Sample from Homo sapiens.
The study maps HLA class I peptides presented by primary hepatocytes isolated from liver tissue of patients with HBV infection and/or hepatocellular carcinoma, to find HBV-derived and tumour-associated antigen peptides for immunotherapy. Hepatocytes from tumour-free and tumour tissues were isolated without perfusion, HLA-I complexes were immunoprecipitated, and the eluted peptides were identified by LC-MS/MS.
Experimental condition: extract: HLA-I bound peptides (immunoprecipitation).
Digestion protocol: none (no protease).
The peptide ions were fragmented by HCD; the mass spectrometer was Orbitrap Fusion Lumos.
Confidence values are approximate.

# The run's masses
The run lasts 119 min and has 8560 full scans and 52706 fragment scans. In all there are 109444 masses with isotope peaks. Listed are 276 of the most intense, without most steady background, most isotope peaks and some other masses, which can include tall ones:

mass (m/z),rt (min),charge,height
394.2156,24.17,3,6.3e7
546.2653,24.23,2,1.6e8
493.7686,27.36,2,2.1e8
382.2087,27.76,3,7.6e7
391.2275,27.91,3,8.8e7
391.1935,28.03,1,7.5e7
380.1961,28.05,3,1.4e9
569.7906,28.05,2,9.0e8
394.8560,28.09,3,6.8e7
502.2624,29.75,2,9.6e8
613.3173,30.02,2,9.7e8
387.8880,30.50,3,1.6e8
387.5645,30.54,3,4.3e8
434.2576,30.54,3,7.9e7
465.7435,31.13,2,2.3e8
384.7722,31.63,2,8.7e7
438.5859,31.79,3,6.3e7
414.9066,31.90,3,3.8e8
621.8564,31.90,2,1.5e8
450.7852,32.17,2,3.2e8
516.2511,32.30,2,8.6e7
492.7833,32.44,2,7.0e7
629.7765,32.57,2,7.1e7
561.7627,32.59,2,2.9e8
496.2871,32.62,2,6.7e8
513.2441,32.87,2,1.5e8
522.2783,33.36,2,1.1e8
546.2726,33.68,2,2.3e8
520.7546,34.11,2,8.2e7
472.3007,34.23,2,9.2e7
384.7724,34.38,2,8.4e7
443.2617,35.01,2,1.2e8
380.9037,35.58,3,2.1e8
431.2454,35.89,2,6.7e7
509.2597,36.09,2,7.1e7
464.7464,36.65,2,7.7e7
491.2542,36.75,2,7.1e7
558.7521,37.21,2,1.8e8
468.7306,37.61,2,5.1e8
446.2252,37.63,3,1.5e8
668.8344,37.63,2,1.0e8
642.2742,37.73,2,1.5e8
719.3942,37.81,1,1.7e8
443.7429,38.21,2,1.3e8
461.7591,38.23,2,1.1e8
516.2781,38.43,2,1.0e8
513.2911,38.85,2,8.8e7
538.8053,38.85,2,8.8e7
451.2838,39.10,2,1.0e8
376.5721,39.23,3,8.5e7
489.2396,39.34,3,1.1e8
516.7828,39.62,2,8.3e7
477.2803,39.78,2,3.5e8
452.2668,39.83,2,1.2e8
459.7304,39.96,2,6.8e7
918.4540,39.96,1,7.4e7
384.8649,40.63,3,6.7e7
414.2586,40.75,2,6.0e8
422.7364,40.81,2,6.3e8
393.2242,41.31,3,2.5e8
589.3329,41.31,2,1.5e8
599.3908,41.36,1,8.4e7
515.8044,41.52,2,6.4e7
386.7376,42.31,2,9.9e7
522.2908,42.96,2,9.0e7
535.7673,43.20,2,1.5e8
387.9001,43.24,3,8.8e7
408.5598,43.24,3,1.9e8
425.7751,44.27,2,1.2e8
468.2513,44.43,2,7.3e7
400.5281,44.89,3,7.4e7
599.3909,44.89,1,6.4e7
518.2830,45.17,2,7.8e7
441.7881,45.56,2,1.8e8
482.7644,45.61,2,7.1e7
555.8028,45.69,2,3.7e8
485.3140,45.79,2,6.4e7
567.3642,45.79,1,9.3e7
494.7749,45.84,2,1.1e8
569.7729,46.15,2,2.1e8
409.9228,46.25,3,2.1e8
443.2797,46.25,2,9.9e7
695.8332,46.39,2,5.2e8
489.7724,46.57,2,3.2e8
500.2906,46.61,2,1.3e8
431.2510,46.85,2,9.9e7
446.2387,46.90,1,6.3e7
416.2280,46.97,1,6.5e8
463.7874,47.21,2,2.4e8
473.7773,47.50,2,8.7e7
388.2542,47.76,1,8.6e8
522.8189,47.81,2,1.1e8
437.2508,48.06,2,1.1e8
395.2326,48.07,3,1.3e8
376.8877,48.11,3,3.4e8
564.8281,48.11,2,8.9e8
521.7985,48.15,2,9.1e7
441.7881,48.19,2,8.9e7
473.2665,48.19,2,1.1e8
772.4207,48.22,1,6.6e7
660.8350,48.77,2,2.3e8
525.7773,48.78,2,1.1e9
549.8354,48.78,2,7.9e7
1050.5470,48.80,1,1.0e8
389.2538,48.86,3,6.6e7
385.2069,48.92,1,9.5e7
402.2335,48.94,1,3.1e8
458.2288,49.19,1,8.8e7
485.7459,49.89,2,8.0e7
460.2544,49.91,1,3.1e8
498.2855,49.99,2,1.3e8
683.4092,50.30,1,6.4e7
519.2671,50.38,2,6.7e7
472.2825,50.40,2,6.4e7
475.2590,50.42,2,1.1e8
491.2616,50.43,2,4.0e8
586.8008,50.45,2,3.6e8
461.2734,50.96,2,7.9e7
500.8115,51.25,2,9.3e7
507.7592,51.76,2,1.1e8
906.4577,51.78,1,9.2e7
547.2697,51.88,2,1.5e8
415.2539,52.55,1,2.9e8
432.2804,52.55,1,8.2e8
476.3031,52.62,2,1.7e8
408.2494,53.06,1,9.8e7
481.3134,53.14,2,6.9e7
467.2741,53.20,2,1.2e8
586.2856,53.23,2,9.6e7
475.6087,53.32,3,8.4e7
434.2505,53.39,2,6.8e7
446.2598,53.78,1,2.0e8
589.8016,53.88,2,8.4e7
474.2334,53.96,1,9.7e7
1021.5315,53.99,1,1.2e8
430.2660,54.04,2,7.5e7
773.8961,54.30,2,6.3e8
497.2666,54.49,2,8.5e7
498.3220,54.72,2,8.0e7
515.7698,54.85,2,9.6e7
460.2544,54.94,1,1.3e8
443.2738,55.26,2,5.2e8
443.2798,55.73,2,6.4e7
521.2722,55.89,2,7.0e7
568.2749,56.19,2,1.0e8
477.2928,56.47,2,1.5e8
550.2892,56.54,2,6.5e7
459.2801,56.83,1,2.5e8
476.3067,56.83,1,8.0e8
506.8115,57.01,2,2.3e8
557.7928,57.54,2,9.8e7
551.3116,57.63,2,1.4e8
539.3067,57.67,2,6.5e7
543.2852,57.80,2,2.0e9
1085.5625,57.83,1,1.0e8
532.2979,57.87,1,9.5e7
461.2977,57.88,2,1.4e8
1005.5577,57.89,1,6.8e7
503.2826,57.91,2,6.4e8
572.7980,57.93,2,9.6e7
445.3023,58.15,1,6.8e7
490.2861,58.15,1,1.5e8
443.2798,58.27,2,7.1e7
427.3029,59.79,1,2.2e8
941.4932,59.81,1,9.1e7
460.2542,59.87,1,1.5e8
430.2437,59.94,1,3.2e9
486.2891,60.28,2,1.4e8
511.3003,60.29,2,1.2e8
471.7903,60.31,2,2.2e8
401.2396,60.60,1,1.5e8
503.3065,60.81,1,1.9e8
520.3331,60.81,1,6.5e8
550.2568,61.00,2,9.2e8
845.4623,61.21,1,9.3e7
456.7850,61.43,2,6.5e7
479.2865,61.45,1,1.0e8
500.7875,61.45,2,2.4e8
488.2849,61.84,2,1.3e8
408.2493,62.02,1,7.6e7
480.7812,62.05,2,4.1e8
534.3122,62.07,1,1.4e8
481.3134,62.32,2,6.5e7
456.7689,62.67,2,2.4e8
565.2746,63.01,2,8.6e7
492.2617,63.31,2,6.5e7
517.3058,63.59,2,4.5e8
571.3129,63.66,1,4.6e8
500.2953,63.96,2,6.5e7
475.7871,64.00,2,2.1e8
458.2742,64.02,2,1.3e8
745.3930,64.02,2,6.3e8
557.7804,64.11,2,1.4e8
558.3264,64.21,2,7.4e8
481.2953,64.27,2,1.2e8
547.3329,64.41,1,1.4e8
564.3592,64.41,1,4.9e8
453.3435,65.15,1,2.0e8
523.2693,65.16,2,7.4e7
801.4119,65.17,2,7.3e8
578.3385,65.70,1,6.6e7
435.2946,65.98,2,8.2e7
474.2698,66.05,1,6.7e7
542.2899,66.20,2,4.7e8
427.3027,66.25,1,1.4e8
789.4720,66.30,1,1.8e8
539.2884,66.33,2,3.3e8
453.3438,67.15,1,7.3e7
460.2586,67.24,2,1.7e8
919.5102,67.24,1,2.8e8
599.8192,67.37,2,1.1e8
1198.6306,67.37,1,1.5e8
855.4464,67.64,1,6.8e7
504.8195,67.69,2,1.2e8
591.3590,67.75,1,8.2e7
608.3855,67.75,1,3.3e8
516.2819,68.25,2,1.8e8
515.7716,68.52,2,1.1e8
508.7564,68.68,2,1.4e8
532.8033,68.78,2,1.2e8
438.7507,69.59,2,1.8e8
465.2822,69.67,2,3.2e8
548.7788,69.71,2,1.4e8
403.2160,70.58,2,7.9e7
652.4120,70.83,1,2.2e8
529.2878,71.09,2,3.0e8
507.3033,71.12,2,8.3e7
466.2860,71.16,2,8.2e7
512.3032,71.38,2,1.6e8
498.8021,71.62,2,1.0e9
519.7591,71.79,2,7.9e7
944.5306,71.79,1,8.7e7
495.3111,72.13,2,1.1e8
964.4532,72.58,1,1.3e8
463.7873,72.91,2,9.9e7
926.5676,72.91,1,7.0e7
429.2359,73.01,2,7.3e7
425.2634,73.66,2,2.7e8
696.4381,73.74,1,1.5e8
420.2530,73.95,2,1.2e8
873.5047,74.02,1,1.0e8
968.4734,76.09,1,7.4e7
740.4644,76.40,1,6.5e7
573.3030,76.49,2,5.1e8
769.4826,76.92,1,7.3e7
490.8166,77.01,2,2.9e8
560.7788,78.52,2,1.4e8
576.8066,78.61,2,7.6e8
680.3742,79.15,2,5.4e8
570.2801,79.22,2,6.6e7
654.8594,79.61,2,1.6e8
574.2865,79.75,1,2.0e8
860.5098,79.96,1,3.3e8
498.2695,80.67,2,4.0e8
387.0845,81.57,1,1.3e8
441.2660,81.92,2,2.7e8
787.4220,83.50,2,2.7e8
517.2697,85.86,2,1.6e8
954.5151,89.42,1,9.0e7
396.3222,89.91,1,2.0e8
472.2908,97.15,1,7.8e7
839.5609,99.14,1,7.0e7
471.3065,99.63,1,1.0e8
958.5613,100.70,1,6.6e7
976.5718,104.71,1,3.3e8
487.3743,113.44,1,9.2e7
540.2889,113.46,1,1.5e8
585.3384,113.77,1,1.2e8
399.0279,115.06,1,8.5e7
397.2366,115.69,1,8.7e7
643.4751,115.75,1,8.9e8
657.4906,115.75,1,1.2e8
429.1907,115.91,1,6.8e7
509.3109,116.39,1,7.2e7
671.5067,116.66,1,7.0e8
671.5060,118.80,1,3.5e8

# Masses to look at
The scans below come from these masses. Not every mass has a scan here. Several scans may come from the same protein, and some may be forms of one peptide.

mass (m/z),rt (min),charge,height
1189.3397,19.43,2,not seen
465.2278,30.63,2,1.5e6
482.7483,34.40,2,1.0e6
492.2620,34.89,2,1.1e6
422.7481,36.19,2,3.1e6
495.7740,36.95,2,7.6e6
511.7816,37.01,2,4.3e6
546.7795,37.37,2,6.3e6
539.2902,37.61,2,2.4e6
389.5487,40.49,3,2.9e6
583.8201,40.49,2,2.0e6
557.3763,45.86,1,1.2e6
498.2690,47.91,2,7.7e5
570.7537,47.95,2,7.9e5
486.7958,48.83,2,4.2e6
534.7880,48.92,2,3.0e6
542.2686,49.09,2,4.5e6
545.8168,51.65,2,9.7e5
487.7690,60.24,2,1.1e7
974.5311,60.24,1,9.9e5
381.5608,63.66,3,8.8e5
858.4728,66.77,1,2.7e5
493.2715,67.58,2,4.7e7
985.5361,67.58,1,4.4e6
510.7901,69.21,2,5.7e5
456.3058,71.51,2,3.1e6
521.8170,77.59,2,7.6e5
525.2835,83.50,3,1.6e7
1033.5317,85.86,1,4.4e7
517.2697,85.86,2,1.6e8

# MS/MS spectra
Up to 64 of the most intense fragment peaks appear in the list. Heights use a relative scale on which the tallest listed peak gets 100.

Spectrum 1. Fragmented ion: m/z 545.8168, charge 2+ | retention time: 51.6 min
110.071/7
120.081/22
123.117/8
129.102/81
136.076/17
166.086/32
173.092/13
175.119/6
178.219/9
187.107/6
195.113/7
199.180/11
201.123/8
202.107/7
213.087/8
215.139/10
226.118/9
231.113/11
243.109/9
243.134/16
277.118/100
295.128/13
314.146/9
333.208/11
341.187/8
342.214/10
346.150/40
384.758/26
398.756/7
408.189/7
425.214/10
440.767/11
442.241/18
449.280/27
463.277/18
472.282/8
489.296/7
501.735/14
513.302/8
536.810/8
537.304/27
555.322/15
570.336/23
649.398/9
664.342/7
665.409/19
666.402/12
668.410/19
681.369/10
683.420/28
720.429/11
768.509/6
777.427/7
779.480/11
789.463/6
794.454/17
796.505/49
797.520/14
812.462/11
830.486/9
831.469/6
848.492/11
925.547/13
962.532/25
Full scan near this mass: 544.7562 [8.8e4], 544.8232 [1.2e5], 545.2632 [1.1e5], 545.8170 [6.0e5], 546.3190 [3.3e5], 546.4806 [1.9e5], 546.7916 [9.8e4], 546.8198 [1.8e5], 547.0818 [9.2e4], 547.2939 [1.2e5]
Interpreted peaks: y1 166.09, y2 295.13, y5 649.40, y6 720.43, y7 848.49, y8 962.53, b4 442.24, b5 570.34, b6 683.42, b6(2+) 342.21, b7 796.51, b7(2+) 398.76, b8 925.55, b8(2+) 463.28, y2-18 277.12, y7-17 831.47, b2-17 226.12, b4-17 425.21, b6-18 665.41, b6-18(2+) 333.21, b7-17 779.48, a7 768.51, precursor-18(2+) 536.81, precursor-17(2+) 537.30, IE-28 internal 215.14, NQ internal 243.11, IE internal 243.13, NQA internal 314.15, imm. F 120.08
Candidates:
1. KNQAKLIEF [near certain]

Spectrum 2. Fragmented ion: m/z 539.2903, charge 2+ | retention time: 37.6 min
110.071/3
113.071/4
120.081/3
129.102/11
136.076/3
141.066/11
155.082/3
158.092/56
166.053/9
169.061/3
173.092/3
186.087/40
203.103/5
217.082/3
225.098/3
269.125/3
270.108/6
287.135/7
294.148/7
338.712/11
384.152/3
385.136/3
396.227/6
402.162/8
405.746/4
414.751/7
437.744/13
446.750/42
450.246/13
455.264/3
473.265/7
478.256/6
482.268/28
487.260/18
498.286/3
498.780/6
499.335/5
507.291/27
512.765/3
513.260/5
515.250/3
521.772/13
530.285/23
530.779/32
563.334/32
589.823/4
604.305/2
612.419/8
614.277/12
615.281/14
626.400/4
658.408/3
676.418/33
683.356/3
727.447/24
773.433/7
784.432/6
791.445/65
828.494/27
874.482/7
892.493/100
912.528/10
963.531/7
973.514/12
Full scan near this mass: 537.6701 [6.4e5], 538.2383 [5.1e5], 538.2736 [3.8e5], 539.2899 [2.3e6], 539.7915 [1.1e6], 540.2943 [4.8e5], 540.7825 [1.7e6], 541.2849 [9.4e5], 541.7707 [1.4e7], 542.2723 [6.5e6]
Interpreted peaks: y1 166.05, y2 294.15, y3 450.25, y4 563.33, y5 676.42, y5(2+) 338.71, y6 791.45, y6(2+) 396.23, y7 892.49, y7(2+) 446.75, y8 963.53, y8(2+) 482.27, b2 186.09, b3 287.14, b4 402.16, b5 515.25, b7 784.43, b8 912.53, y4-64 499.34, y5-64 612.42, y6-64 727.45, y6-18 773.43, y7-64 828.49, y7-18 874.48, y7-64(2+) 414.75, y7-18(2+) 437.74, y8-18(2+) 473.27, b2-17 169.06, b3-18 269.13, b3-17 270.11, b4-18 384.15, b4-17 385.14, a2 158.09, precursor-64(2+) 507.29, precursor-18(2+) 530.29, precursor-17(2+) 530.78, AT-18 internal 155.08, AT internal 173.09, TD internal 217.08
Candidates:
1. NATDLLRKM(+15.99) [near certain]

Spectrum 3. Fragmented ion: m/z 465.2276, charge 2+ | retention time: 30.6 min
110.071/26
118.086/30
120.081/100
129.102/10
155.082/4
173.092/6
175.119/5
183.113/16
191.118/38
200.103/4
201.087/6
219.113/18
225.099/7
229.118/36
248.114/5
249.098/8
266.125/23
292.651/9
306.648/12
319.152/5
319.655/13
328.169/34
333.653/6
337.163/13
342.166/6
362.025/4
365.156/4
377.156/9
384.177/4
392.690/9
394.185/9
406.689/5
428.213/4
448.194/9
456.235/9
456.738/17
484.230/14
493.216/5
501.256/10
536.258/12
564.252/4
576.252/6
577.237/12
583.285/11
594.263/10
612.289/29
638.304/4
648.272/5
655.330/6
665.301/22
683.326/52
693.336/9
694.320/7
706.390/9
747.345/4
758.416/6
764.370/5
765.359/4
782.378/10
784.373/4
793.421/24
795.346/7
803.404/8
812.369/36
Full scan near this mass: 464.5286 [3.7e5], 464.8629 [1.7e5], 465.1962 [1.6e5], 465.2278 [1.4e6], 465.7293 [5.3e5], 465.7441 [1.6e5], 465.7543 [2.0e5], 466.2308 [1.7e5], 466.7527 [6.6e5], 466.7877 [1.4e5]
Interpreted peaks: y1 118.09, y5 583.29, y7 782.38, b2 219.11, b4 484.23, b5 612.29, b5(2+) 306.65, b6 683.33, b6(2+) 342.17, b7 812.37, b7(2+) 406.69, y2-18 229.12, y4-18 428.21, y6-18 693.34, y6-17 694.32, y7-18 764.37, y7-17 765.36, b6-17(2+) 333.65, b7-17 795.35, a2 191.12, a4 456.24, a6 655.33, a7 784.37, AE-28 internal 173.09, AQ internal 200.10, AE internal 201.09, QH internal 266.13, AQH internal 337.16, QHQ internal 394.19, imm. H 110.07, imm. F 120.08
Candidates:
1. FAQHQAEV [near certain]

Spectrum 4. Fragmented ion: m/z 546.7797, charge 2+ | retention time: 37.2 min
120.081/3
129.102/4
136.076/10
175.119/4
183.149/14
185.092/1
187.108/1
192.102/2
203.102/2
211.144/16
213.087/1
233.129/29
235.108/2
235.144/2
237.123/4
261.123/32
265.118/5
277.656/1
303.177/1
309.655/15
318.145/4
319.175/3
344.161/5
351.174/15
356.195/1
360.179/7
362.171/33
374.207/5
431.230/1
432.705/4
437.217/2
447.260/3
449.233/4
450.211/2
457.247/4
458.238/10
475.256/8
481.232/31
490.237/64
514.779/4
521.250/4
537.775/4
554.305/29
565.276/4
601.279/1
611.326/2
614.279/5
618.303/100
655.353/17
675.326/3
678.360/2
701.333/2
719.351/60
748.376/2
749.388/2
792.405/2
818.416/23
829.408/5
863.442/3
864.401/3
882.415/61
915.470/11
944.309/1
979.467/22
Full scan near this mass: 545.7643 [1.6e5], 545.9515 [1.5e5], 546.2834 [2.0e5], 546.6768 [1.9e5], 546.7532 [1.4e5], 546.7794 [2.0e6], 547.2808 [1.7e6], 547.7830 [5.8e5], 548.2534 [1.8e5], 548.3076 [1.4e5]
Interpreted peaks: y1 175.12, y2 303.18, y3 450.21, y4 521.25, y5 618.30, y5(2+) 309.66, y6 719.35, y6(2+) 360.18, y7 882.42, y8 979.47, y8(2+) 490.24, b2 211.14, b3 374.21, b4 475.26, y5-64 554.31, y5-17 601.28, y5-64(2+) 277.66, y6-64 655.35, y6-18(2+) 351.17, y7-64 818.42, y7-18 864.40, y7-18(2+) 432.71, y8-64 915.47, y8-64(2+) 458.24, y8-18(2+) 481.23, b3-18 356.20, b4-18 457.25, a2 183.15, a4 447.26, precursor-64(2+) 514.78, precursor-18(2+) 537.78, PY-28 internal 233.13, YT-28 internal 237.12, PY internal 261.12, YT internal 265.12, PYT-18 internal 344.16, PYT internal 362.17, imm. Y 136.08
Candidates:
1. IPYTPAM(+15.99)QR [near certain]

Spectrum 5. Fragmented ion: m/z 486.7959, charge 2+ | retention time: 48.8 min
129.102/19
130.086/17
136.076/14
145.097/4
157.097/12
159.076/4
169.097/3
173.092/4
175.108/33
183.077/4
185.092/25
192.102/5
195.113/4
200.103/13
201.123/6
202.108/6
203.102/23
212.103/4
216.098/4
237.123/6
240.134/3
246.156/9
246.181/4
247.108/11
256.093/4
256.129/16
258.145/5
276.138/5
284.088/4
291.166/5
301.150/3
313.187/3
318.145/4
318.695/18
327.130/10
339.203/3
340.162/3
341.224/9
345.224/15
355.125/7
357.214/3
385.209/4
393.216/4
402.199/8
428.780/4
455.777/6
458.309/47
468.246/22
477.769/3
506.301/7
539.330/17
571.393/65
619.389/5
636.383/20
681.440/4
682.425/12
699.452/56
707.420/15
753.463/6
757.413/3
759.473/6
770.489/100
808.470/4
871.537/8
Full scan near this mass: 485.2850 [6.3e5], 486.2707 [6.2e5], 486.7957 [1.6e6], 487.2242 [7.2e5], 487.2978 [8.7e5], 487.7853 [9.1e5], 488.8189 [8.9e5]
Interpreted peaks: y2 246.16, y3 345.22, y4 458.31, y5 571.39, y6 699.45, y7 770.49, y8 871.54, b2 203.10, b4 402.20, y6-17 682.43, y7-17 753.46, b2-18 185.09, b3-18 256.13, a2 175.11, TA-28 internal 145.10, TA internal 173.09, AQ internal 200.10, TAQ internal 301.15, AQI internal 313.19
Candidates:
1. TTAQILVRA [near certain]

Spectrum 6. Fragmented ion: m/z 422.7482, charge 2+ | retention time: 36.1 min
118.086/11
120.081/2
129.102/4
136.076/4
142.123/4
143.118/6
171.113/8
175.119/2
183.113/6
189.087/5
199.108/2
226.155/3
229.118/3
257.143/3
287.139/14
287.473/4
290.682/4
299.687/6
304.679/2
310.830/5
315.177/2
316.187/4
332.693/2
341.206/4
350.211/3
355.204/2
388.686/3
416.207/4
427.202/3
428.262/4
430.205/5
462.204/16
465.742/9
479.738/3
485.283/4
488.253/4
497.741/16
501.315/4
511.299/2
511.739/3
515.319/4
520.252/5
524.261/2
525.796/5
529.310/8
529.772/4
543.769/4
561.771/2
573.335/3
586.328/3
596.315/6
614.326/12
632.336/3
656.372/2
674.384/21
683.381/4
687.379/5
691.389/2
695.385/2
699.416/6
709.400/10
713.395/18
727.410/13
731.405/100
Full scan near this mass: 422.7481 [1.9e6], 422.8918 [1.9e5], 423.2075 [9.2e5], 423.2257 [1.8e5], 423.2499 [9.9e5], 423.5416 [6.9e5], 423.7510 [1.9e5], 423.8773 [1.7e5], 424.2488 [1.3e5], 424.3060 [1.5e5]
Interpreted peaks: y1 118.09, y3 316.19, y5 573.34, y6 674.38, y7 731.41, b2 171.11, b4 428.26, b5 529.31, b7 727.41, y6-18 656.37, y7-18 713.40, b5-18 511.30, b6-18(2+) 304.68, b7-18 709.40, b7-18(2+) 355.20, a2 143.12, a5 501.32, a7 699.42, TP internal 199.11, GTR internal 315.18
Candidates:
1. IGTRTPTV [near certain]

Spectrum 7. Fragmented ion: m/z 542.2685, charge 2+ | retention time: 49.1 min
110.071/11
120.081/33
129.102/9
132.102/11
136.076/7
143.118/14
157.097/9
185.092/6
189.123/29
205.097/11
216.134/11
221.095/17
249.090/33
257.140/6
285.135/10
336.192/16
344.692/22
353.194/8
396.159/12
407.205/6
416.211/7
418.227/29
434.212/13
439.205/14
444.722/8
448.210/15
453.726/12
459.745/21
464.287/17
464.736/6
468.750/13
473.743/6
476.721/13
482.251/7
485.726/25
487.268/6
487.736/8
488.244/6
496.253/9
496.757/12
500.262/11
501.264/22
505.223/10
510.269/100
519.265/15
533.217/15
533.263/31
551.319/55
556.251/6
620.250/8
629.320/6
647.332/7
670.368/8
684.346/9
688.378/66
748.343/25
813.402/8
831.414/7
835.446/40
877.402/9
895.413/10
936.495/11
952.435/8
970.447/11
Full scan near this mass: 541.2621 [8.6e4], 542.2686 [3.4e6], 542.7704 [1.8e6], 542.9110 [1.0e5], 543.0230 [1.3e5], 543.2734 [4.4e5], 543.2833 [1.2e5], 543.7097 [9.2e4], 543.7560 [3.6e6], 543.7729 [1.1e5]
Interpreted peaks: y1 132.10, y2 189.12, y3 336.19, y4 464.29, y5 551.32, y6 688.38, y6(2+) 344.69, y7 835.45, y7(2+) 418.23, y8 936.50, y8(2+) 468.75, b2 249.09, b3 396.16, b4 533.22, b5 620.25, b6 748.34, b7 895.41, b7(2+) 448.21, b8 952.44, b8(2+) 476.72, y6-18 670.37, y8-18(2+) 459.75, b2-64 185.09, b5-64 556.25, b6-64 684.35, b7-64 831.41, b7-18 877.40, b7-18(2+) 439.21, a2 221.10, a4 505.22, precursor-64(2+) 510.27, precursor-18(2+) 533.26, FG internal 205.10, SK internal 216.13, FH-28 internal 257.14, FH internal 285.14, HSK internal 353.19, FHSK internal 500.26, imm. H 110.07, imm. F 120.08
Candidates:
1. M(+15.99)TFHSKFGI [near certain]

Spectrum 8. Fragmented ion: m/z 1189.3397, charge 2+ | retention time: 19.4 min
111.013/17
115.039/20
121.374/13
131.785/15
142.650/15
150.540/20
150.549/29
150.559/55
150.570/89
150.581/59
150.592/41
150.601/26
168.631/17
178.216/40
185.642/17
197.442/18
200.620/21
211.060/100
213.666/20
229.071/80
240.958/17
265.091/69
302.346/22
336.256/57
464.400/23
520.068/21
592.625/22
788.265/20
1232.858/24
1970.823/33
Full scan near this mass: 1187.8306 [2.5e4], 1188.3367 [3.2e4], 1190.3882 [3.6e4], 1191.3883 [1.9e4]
Interpreted peaks: -
Candidates: none found

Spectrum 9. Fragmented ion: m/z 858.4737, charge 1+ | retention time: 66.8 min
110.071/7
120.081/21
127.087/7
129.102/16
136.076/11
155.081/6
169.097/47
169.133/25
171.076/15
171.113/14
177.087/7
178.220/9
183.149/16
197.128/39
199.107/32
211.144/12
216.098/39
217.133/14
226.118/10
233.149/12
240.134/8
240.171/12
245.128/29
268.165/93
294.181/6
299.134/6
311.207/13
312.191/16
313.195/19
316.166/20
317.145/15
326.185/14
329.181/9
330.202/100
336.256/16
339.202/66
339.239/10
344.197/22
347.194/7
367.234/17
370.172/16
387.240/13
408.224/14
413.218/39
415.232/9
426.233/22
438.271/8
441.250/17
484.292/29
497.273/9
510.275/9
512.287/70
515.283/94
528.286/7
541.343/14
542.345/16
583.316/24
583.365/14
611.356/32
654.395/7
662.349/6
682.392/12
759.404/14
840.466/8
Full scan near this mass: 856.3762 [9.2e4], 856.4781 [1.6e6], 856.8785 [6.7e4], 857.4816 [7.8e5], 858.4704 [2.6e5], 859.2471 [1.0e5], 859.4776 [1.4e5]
Interpreted peaks: y2 177.09, y4 347.19, y6 515.28, y7 662.35, y8 759.40, b2 197.13, b3 344.20, b4 441.25, b5 512.29, b6 611.36, b7 682.39, y4-18 329.18, y6-18 497.27, a2 169.13, a5 484.29, a6 583.37, a7 654.40, precursor-18 840.47, PAV internal 268.17, FPA internal 316.17, PAVA internal 339.20, PFPA internal 413.22, FPAV internal 415.23, PAVAS internal 426.23, imm. F 120.08
Candidates:
1. VPFPAVASA [near certain]

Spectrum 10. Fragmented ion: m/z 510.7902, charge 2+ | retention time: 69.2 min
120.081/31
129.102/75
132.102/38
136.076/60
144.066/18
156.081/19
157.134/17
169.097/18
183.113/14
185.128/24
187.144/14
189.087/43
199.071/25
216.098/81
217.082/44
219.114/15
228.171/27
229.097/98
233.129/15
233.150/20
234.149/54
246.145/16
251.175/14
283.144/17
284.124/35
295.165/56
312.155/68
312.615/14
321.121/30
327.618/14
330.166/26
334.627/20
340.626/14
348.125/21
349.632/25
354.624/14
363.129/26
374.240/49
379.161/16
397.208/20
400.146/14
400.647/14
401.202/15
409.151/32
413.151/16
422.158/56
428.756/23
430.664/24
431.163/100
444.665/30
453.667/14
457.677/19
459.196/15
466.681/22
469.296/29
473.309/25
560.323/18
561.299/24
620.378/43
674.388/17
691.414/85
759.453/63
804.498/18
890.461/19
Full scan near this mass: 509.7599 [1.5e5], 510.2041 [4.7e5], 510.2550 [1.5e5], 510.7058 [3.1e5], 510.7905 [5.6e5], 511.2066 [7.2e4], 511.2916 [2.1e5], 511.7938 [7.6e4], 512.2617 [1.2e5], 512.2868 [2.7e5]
Interpreted peaks: y1 132.10, y2 246.15, y3 374.24, y4 473.31, y5 620.38, y6 691.41, y7 804.50, b2 217.08, b3 330.17, b4 401.20, y6-17 674.39, b2-18 199.07, b3-18 312.16, a2 189.09, imm. F 120.08
Candidates:
1. DTIAFVKNI [near certain]

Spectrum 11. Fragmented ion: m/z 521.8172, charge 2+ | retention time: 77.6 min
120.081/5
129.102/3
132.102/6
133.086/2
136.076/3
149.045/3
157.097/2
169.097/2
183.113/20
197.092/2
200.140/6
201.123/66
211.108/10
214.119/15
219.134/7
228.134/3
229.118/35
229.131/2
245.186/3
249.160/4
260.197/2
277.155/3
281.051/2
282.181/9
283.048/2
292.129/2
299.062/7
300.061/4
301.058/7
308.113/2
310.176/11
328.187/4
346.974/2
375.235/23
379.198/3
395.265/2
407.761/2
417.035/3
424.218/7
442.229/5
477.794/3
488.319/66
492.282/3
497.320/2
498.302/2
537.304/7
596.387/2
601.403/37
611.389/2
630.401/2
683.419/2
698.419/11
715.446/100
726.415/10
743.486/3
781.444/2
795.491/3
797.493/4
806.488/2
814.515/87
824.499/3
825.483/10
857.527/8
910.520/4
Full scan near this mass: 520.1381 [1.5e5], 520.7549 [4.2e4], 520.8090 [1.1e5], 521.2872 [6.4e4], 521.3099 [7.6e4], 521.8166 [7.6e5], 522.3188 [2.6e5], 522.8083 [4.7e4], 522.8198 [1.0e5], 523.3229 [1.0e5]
Interpreted peaks: y1 132.10, y2 219.13, y3 375.24, y4 488.32, y5 601.40, y6 715.45, y7 814.52, y7(2+) 407.76, b2 229.12, b3 328.19, b4 442.23, b7 824.50, y6-17 698.42, y7-17 797.49, b2-18 211.11, b3-18 310.18, b4-18 424.22, b5-18 537.30, b7-18 806.49, a2 201.12, NI-28 internal 200.14, VN internal 214.12, NI internal 228.13, NILR internal 497.32
Candidates:
1. EVVNILRSL [near certain]

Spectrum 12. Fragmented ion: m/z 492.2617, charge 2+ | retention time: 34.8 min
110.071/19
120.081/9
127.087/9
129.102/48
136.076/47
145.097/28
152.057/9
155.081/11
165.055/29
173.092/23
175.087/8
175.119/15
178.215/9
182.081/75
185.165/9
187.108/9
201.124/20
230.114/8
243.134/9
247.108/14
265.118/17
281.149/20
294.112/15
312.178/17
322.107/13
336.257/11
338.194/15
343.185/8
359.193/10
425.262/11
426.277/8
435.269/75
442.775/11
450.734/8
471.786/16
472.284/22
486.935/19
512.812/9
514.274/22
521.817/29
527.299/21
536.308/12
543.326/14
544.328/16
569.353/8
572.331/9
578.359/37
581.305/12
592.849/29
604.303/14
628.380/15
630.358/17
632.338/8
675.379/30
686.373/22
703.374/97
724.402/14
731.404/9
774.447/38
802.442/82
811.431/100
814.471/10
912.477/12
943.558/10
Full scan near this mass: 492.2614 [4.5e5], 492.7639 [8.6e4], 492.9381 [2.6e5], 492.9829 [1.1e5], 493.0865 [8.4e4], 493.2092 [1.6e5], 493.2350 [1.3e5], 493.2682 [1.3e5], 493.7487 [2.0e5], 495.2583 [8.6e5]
Interpreted peaks: y1 182.08, y2 281.15, y6 724.40, y7 811.43, y8 912.48, b2 173.09, b6 604.30, b7 703.37, b8 802.44, b2-18 155.08, b7-18(2+) 343.19, a2 145.10, a7 675.38, a8 774.45, imm. Y 136.08
Candidates:
1. ATSSRTVVY [near certain]
Likely interfering peptide: EYLEKKNFIHR, charge 3, m/z 492.94; its peaks: y1 175.12, y2 312.18, y3 425.26, y4 572.33, y5 686.37, y6 814.47

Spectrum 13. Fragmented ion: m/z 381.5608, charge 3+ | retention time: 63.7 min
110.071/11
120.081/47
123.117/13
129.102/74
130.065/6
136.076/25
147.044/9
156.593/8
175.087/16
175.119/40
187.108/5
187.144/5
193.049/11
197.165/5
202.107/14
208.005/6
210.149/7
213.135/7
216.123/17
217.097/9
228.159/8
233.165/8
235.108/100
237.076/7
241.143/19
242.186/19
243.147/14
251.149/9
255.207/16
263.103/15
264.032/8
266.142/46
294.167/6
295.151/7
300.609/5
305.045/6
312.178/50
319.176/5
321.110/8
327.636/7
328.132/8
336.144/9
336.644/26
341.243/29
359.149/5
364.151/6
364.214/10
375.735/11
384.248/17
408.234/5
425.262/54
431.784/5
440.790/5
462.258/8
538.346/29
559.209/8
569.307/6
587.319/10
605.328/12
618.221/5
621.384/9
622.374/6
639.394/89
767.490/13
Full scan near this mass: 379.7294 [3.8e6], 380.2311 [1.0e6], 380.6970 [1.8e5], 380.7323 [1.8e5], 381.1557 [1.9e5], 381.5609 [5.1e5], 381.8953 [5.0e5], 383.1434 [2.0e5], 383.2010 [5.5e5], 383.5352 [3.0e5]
Interpreted peaks: y1 175.12, y2 312.18, y2(2+) 156.59, y3 425.26, y3(2+) 213.14, y4 538.35, y5 639.39, y6 767.49, y6(2+) 384.25, y7(2+) 440.79, b2 263.10, b5 605.33, y2-18 294.17, y2-17 295.15, y3-17 408.23, y5-18 621.38, y5-17 622.37, y6-17(2+) 375.74, y7-18(2+) 431.78, b5-18 587.32, a2 235.11, LK internal 242.19, LH internal 251.15, imm. H 110.07, imm. F 120.08
Candidates:
1. DFLKTILHR [near certain]

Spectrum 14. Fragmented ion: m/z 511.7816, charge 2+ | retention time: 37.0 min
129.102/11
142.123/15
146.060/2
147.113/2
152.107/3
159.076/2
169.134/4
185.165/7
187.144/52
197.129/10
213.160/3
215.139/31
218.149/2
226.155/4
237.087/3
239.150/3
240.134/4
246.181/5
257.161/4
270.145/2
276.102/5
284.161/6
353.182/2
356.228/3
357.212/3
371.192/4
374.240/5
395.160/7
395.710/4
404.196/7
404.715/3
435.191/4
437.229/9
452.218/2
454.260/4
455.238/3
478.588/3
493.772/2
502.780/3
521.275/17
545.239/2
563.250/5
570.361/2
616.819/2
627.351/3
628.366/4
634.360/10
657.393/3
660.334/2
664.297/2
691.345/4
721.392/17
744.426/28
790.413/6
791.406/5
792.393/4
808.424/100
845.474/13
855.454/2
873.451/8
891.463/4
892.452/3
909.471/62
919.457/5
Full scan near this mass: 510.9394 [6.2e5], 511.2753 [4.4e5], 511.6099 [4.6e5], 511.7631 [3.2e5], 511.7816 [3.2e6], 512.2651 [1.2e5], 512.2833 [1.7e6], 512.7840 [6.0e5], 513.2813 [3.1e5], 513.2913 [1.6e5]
Interpreted peaks: y2 246.18, y3 374.24, y4 521.28, y5 634.36, y6 721.39, y7 808.42, y7(2+) 404.72, y8 909.47, y8(2+) 455.24, b2 215.14, y3-18 356.23, y3-17 357.21, y5-64 570.36, y6-64 657.39, y7-64 744.43, y7-18 790.41, y7-18(2+) 395.71, y8-64 845.47, y8-18 891.46, y8-17 892.45, b2-18 197.13, b3-18 284.16, b4-18 371.19, a2 187.14, precursor-18(2+) 502.78, QK internal 257.16, M(+15.99)Q internal 276.10, M(+15.99)QK internal 404.20, SSIM(+15.99) internal 435.19
Candidates:
1. ITSSIM(+15.99)QKV [near certain]

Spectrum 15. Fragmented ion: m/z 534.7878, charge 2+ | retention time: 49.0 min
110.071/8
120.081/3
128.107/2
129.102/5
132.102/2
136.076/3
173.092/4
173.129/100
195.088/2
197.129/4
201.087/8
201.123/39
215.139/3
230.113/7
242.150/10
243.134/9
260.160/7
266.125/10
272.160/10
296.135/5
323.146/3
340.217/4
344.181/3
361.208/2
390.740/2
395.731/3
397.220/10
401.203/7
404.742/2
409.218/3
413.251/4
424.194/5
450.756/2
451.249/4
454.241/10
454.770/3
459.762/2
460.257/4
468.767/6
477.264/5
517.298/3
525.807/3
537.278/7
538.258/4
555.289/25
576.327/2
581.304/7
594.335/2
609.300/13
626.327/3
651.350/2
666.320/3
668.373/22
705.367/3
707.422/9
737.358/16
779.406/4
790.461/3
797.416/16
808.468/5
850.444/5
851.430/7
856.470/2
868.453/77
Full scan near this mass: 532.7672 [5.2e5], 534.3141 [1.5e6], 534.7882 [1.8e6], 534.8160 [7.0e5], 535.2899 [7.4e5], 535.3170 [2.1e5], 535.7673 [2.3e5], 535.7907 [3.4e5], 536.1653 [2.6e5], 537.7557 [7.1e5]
Interpreted peaks: y1 132.10, y2 260.16, y3 397.22, y4 454.24, y5 555.29, y6 668.37, y7 797.42, y8 868.45, b2 201.12, b3 272.16, b4 401.20, y2-18 242.15, y2-17 243.13, y5-18 537.28, y5-17 538.26, y6-17 651.35, y7-18 779.41, y8-18 850.44, y8-17 851.43, a2 173.13, AE-28 internal 173.09, GH internal 195.09, IT-18 internal 197.13, AE internal 201.09, IT internal 215.14, TGH internal 296.14, GHQ internal 323.15, EIT internal 344.18, ITGH internal 409.22, TGHQ internal 424.19, imm. H 110.07
Candidates:
1. TVAEITGHQL [near certain]
Likely interfering peptide: HQKSILTQI, charge 2, m/z 534.31; its peaks: b2 266.13, y3 361.21, b5 594.34, b6 707.42, b7 808.47

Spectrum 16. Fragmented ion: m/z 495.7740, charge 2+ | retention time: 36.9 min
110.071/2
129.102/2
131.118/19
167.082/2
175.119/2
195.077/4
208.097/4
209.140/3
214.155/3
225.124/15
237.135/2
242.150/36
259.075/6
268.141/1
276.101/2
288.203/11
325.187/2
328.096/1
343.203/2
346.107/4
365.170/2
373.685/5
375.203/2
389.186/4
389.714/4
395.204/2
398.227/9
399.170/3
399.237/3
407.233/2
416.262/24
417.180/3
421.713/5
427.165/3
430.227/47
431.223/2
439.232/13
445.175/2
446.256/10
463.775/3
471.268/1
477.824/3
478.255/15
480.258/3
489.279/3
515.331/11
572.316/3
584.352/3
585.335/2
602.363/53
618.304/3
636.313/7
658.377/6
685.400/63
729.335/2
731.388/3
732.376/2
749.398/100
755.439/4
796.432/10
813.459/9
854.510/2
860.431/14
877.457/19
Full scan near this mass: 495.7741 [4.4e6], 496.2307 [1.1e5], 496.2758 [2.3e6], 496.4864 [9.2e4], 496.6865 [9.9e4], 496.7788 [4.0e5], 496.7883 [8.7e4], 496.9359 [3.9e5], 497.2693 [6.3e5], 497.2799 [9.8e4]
Interpreted peaks: y2 288.20, y3 416.26, y4 515.33, y5 602.36, y6 749.40, y6(2+) 375.20, y7 877.46, y7(2+) 439.23, b2 242.15, b3 389.19, b7(2+) 430.23, y3-17 399.24, y5-18 584.35, y5-17 585.34, y6-64 685.40, y6-18 731.39, y6-17 732.38, y6-64(2+) 343.20, y7-64 813.46, y7-17 860.43, y7-64(2+) 407.23, b2-17 225.12, b3-64 325.19, b7-17(2+) 421.71, a2 214.16, precursor-64(2+) 463.78, QM(+15.99) internal 276.10, SVQR internal 471.27
Candidates:
1. IQM(+15.99)SVQRI [near certain]

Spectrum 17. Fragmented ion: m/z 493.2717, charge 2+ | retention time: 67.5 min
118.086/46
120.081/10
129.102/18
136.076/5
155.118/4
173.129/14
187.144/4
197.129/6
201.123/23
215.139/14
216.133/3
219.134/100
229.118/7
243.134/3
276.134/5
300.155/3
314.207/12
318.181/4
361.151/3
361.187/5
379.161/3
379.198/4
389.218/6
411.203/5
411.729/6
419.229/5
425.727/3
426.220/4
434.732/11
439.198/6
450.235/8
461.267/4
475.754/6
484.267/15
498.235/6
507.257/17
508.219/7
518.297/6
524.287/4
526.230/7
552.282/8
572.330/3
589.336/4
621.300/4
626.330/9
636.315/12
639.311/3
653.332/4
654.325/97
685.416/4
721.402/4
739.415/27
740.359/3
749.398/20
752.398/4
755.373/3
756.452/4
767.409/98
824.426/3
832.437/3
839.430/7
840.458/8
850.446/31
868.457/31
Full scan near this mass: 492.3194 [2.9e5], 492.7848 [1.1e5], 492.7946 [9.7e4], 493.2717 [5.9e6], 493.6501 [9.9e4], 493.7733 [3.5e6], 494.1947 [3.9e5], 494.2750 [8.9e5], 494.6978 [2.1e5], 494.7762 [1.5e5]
Interpreted peaks: y1 118.09, y2 219.13, b2 216.13, b3 379.20, b4 450.24, b5 507.26, b6 654.33, b7 767.41, b8 868.46, b8(2+) 434.73, y2-18 201.12, y3-18 314.21, y5-18 518.30, y6-18 589.34, y7-18 752.40, y8-18 839.43, b3-18 361.19, b6-18 636.32, b7-18 749.40, b8-18 850.45, b8-18(2+) 425.73, b8-17(2+) 426.22, a6 626.33, a7 739.42, a8 840.46, precursor-18(2+) 484.27, LT-28 internal 187.14, LT-18 internal 197.13, LT internal 215.14, AGF internal 276.13, GFL internal 318.18, SYAG internal 379.16, AGFL internal 389.22, GFLT internal 419.23, YAGF internal 439.20, imm. F 120.08, imm. Y 136.08
Candidates:
1. KSYAGFLTV [near certain]

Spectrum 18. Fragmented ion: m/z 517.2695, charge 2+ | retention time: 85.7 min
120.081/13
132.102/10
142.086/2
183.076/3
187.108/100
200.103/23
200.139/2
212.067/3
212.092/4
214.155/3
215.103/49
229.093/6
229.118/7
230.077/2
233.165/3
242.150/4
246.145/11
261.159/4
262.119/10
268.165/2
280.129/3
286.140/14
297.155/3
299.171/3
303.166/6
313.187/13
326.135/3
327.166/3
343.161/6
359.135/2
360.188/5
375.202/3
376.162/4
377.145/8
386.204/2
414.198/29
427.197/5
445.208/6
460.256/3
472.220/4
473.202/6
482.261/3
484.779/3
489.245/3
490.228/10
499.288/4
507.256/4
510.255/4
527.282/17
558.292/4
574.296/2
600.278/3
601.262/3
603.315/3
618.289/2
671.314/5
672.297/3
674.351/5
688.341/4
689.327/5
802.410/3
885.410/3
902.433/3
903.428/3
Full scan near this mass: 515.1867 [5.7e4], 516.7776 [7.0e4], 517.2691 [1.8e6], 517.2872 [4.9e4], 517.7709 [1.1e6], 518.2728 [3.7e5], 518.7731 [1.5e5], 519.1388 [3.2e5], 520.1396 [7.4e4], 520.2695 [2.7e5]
Interpreted peaks: y1 132.10, y2 246.15, y3 360.19, y4 507.26, b2 215.10, b3 286.14, b4 414.20, b5 527.28, b6 674.35, b8 902.43, y2-17 229.12, y3-17 343.16, y4-18 489.25, y4-17 490.23, y5-17 603.32, y7-17 802.41, b5-17 510.26, b8-17 885.41, a2 187.11, a4 386.20, a5 499.29, AQ internal 200.10, QI-28 internal 214.16, NN internal 229.09, IF-28 internal 233.17, QI internal 242.15, IF internal 261.16, FN internal 262.12, VAQ internal 299.17, AQI internal 313.19, IFN internal 375.20, FNN internal 376.16, AQIF internal 460.26, imm. F 120.08
Candidates:
1. DVAQIFNNI [near certain]

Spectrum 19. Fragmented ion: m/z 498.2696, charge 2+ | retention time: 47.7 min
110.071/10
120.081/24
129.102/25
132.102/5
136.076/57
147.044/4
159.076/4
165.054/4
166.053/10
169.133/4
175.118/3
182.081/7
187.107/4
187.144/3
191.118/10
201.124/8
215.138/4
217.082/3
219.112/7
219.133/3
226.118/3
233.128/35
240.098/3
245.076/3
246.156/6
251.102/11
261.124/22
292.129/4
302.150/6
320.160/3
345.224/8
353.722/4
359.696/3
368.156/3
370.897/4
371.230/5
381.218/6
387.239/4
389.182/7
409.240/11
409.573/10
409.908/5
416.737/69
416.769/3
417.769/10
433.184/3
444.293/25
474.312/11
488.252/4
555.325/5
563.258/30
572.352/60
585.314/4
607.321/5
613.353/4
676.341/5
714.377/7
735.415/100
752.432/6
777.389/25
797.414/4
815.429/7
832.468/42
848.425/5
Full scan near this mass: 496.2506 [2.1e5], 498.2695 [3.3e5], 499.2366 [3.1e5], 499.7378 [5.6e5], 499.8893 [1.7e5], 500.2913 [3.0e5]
Interpreted peaks: y2 246.16, y3 345.22, y4 444.29, y5 572.35, y6 735.42, y7 832.47, y7(2+) 416.74, b2 261.12, y5-17 555.33, y6-17(2+) 359.70, a2 233.13, YQ internal 292.13, PYQ internal 389.18, PYQV internal 488.25, imm. Y 136.08
Candidates:
1. YPYQVVRA [near certain]

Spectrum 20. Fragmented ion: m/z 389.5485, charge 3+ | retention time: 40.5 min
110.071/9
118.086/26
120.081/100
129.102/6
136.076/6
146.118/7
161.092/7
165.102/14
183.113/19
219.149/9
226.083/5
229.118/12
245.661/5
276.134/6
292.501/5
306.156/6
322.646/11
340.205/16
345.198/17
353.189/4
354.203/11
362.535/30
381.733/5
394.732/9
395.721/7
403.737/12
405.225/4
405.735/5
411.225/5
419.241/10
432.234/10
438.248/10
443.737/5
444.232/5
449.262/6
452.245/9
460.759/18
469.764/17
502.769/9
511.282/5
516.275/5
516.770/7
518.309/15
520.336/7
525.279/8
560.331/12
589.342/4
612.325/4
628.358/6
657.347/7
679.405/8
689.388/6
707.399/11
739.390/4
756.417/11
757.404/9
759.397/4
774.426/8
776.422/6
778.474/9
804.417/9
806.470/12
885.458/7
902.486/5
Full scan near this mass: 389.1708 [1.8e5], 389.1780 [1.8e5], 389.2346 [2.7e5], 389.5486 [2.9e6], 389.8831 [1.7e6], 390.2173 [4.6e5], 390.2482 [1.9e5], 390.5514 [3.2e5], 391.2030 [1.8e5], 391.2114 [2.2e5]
Interpreted peaks: y1 118.09, b2 276.13, b3 432.23, b4 560.33, b5 707.40, b5(2+) 354.20, b6 806.47, b6(2+) 403.74, b7(2+) 460.76, b8(2+) 525.28, y2-18 229.12, b5-18 689.39, b5-18(2+) 345.20, b6-18(2+) 394.73, b7-17(2+) 452.25, b8-18(2+) 516.28, b8-17(2+) 516.77, a5 679.41, a6 778.47, imm. F 120.08
Candidates:
1. FQRKFVNEV [near certain]

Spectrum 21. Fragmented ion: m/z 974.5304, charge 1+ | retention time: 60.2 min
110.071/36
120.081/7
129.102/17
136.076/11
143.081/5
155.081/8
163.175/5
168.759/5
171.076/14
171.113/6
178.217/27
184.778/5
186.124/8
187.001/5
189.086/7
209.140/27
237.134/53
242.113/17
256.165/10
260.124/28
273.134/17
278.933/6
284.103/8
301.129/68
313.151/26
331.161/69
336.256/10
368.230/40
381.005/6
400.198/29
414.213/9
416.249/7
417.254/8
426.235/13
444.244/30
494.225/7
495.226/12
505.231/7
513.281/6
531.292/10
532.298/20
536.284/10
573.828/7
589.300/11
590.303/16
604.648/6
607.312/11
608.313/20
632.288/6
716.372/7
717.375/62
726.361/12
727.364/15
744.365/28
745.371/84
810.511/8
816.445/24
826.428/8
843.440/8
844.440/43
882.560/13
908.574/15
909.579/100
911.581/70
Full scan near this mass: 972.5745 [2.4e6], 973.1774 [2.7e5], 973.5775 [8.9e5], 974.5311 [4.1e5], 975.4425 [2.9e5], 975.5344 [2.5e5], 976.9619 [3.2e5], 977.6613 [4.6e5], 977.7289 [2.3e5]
Interpreted peaks: y3 368.23, y4 531.29, b2 189.09, b3 260.12, b4 331.16, b5 444.24, b6 607.31, b7 744.37, b8 843.44, y4-18 513.28, b4-18 313.15, b5-18 426.24, b6-18 589.30, b7-18 726.36, a5 416.25, a7 716.37, AAI internal 256.17, YHV internal 400.20, IYH internal 414.21, imm. H 110.07, imm. Y 136.08
Candidates:
1. TSAAIYHVL [near certain]

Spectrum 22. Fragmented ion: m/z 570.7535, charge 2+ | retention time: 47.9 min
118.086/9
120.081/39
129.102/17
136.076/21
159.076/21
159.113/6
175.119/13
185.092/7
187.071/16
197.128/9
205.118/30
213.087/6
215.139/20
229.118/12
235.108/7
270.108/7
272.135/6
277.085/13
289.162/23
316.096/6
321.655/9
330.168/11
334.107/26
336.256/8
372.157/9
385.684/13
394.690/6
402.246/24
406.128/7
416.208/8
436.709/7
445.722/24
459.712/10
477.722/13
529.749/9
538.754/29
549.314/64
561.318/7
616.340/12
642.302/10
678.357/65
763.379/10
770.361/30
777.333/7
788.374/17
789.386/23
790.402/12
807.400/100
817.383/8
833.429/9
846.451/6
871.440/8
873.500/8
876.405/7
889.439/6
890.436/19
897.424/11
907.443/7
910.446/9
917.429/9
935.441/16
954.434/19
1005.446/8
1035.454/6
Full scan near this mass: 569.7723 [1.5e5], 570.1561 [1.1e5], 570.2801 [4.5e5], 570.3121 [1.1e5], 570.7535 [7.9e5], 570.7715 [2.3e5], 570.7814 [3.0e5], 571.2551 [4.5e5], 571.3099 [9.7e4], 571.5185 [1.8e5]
Interpreted peaks: y1 175.12, y2 289.16, y3 402.25, y4 549.31, y5 678.36, y6 807.40, y7 954.43, y7(2+) 477.72, b2 187.07, b3 334.11, y2-17 272.14, y6-18 789.39, y7-64 890.44, y7-64(2+) 445.72, b3-64 270.11, b3-18 316.10, a2 159.08, precursor-64(2+) 538.75, M(+15.99)E internal 277.09, M(+15.99)EE internal 406.13, imm. F 120.08
Candidates:
1. DAM(+15.99)EEFLNR [near certain]

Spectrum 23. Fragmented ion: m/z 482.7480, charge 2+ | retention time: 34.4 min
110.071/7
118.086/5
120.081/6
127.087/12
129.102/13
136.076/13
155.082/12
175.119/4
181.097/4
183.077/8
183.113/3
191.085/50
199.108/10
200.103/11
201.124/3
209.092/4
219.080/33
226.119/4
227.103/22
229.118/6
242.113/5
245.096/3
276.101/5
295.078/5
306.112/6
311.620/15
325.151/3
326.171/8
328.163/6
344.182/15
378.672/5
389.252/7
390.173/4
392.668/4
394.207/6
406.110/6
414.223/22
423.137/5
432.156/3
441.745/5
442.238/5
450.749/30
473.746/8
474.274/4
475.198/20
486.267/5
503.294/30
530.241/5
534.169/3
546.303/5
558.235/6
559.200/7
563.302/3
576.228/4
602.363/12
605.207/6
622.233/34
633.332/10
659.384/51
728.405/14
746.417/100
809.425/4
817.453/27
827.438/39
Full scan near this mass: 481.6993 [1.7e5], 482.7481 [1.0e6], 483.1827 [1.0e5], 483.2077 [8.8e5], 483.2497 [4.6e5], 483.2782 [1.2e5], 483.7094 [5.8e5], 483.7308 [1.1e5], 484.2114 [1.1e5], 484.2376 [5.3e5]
Interpreted peaks: y3 389.25, y4 503.29, y5 602.36, y6 659.38, y7 746.42, y8 817.45, b2 219.08, b3 306.11, y4-17 486.27, y7-18 728.41, b2-64 155.08, b3-64 242.11, b6-18 558.24, a2 191.09, precursor-64(2+) 450.75, precursor-18(2+) 473.75
Candidates:
1. M(+15.99)ASGVNTRI [near certain]

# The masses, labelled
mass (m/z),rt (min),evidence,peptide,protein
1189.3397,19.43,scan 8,unlabelled,-
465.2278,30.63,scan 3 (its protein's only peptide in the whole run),FAQHQAEV,CLCC1 (rests on one peptide)
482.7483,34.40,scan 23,M(+15.99)ASGVNTRI,ATP6V0A1
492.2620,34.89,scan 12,ATSSRTVVY,SFXN5
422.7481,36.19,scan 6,IGTRTPTV,CAB39
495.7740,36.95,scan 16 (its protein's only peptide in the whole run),IQM(+15.99)SVQRI,POLR2B (rests on one peptide)
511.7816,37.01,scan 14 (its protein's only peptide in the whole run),ITSSIM(+15.99)QKV,ABCA5 (rests on one peptide)
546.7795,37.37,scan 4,IPYTPAM(+15.99)QR,HMOX1
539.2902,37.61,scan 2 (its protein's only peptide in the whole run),NATDLLRKM(+15.99),RBM45 (rests on one peptide)
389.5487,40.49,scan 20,FQRKFVNEV,ATP6V0A1 (or a close relative)
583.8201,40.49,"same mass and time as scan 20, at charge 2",FQRKFVNEV,ATP6V0A1 (or a close relative)
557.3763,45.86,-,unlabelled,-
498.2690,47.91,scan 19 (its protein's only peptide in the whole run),YPYQVVRA,SLC25A32 (rests on one peptide)
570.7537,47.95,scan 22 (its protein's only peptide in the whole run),DAM(+15.99)EEFLNR,PWP2 (rests on one peptide)
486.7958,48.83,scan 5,TTAQILVRA,SLC8B1
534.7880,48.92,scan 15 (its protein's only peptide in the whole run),TVAEITGHQL,PHYHIPL (rests on one peptide)
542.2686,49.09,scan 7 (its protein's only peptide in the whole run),M(+15.99)TFHSKFGI,CDO1 (rests on one peptide)
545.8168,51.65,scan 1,KNQAKLIEF,CAB39
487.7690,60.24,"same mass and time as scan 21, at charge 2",TSAAIYHVL,STT3A
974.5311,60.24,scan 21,TSAAIYHVL,STT3A
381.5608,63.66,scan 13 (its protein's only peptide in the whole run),DFLKTILHR,PPP2R5D (rests on one peptide)
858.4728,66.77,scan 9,VPFPAVASA,SFXN5
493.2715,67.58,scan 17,KSYAGFLTV,CPVL
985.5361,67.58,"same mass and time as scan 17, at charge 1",KSYAGFLTV,CPVL
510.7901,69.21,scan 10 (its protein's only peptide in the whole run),DTIAFVKNI,HAL (rests on one peptide)
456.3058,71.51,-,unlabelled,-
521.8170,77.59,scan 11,EVVNILRSL,SLC8B1
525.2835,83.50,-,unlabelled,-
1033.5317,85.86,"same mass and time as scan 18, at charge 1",DVAQIFNNI,CAB39
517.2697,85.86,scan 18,DVAQIFNNI,CAB39

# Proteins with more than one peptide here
- Scans 1, 6 and 18: 3 peptides of Calcium-binding protein 39 (CAB39, Q9Y376). These scans cover residues 97-105, 110-117 and 297-305 of its 341 residues.
- Scans 5 and 11: 2 peptides of Mitochondrial sodium/calcium exchanger protein (SLC8B1, Q6J4K2). These scans cover residues 300-308 and 439-447 of its 584 residues.
- Scans 9 and 12: 2 peptides of Sideroflexin-5 (SFXN5, Q8TD22). These scans cover residues 203-211 and 328-336 of its 340 residues.
- Scans 20 and 23: 2 peptides of V-type proton ATPase 116 kDa subunit a 1 (ATP6V0A1, Q93050). These scans cover residues 47-55 and 257-265 of its 837 residues. 1 of the peptides could also come from a close relative.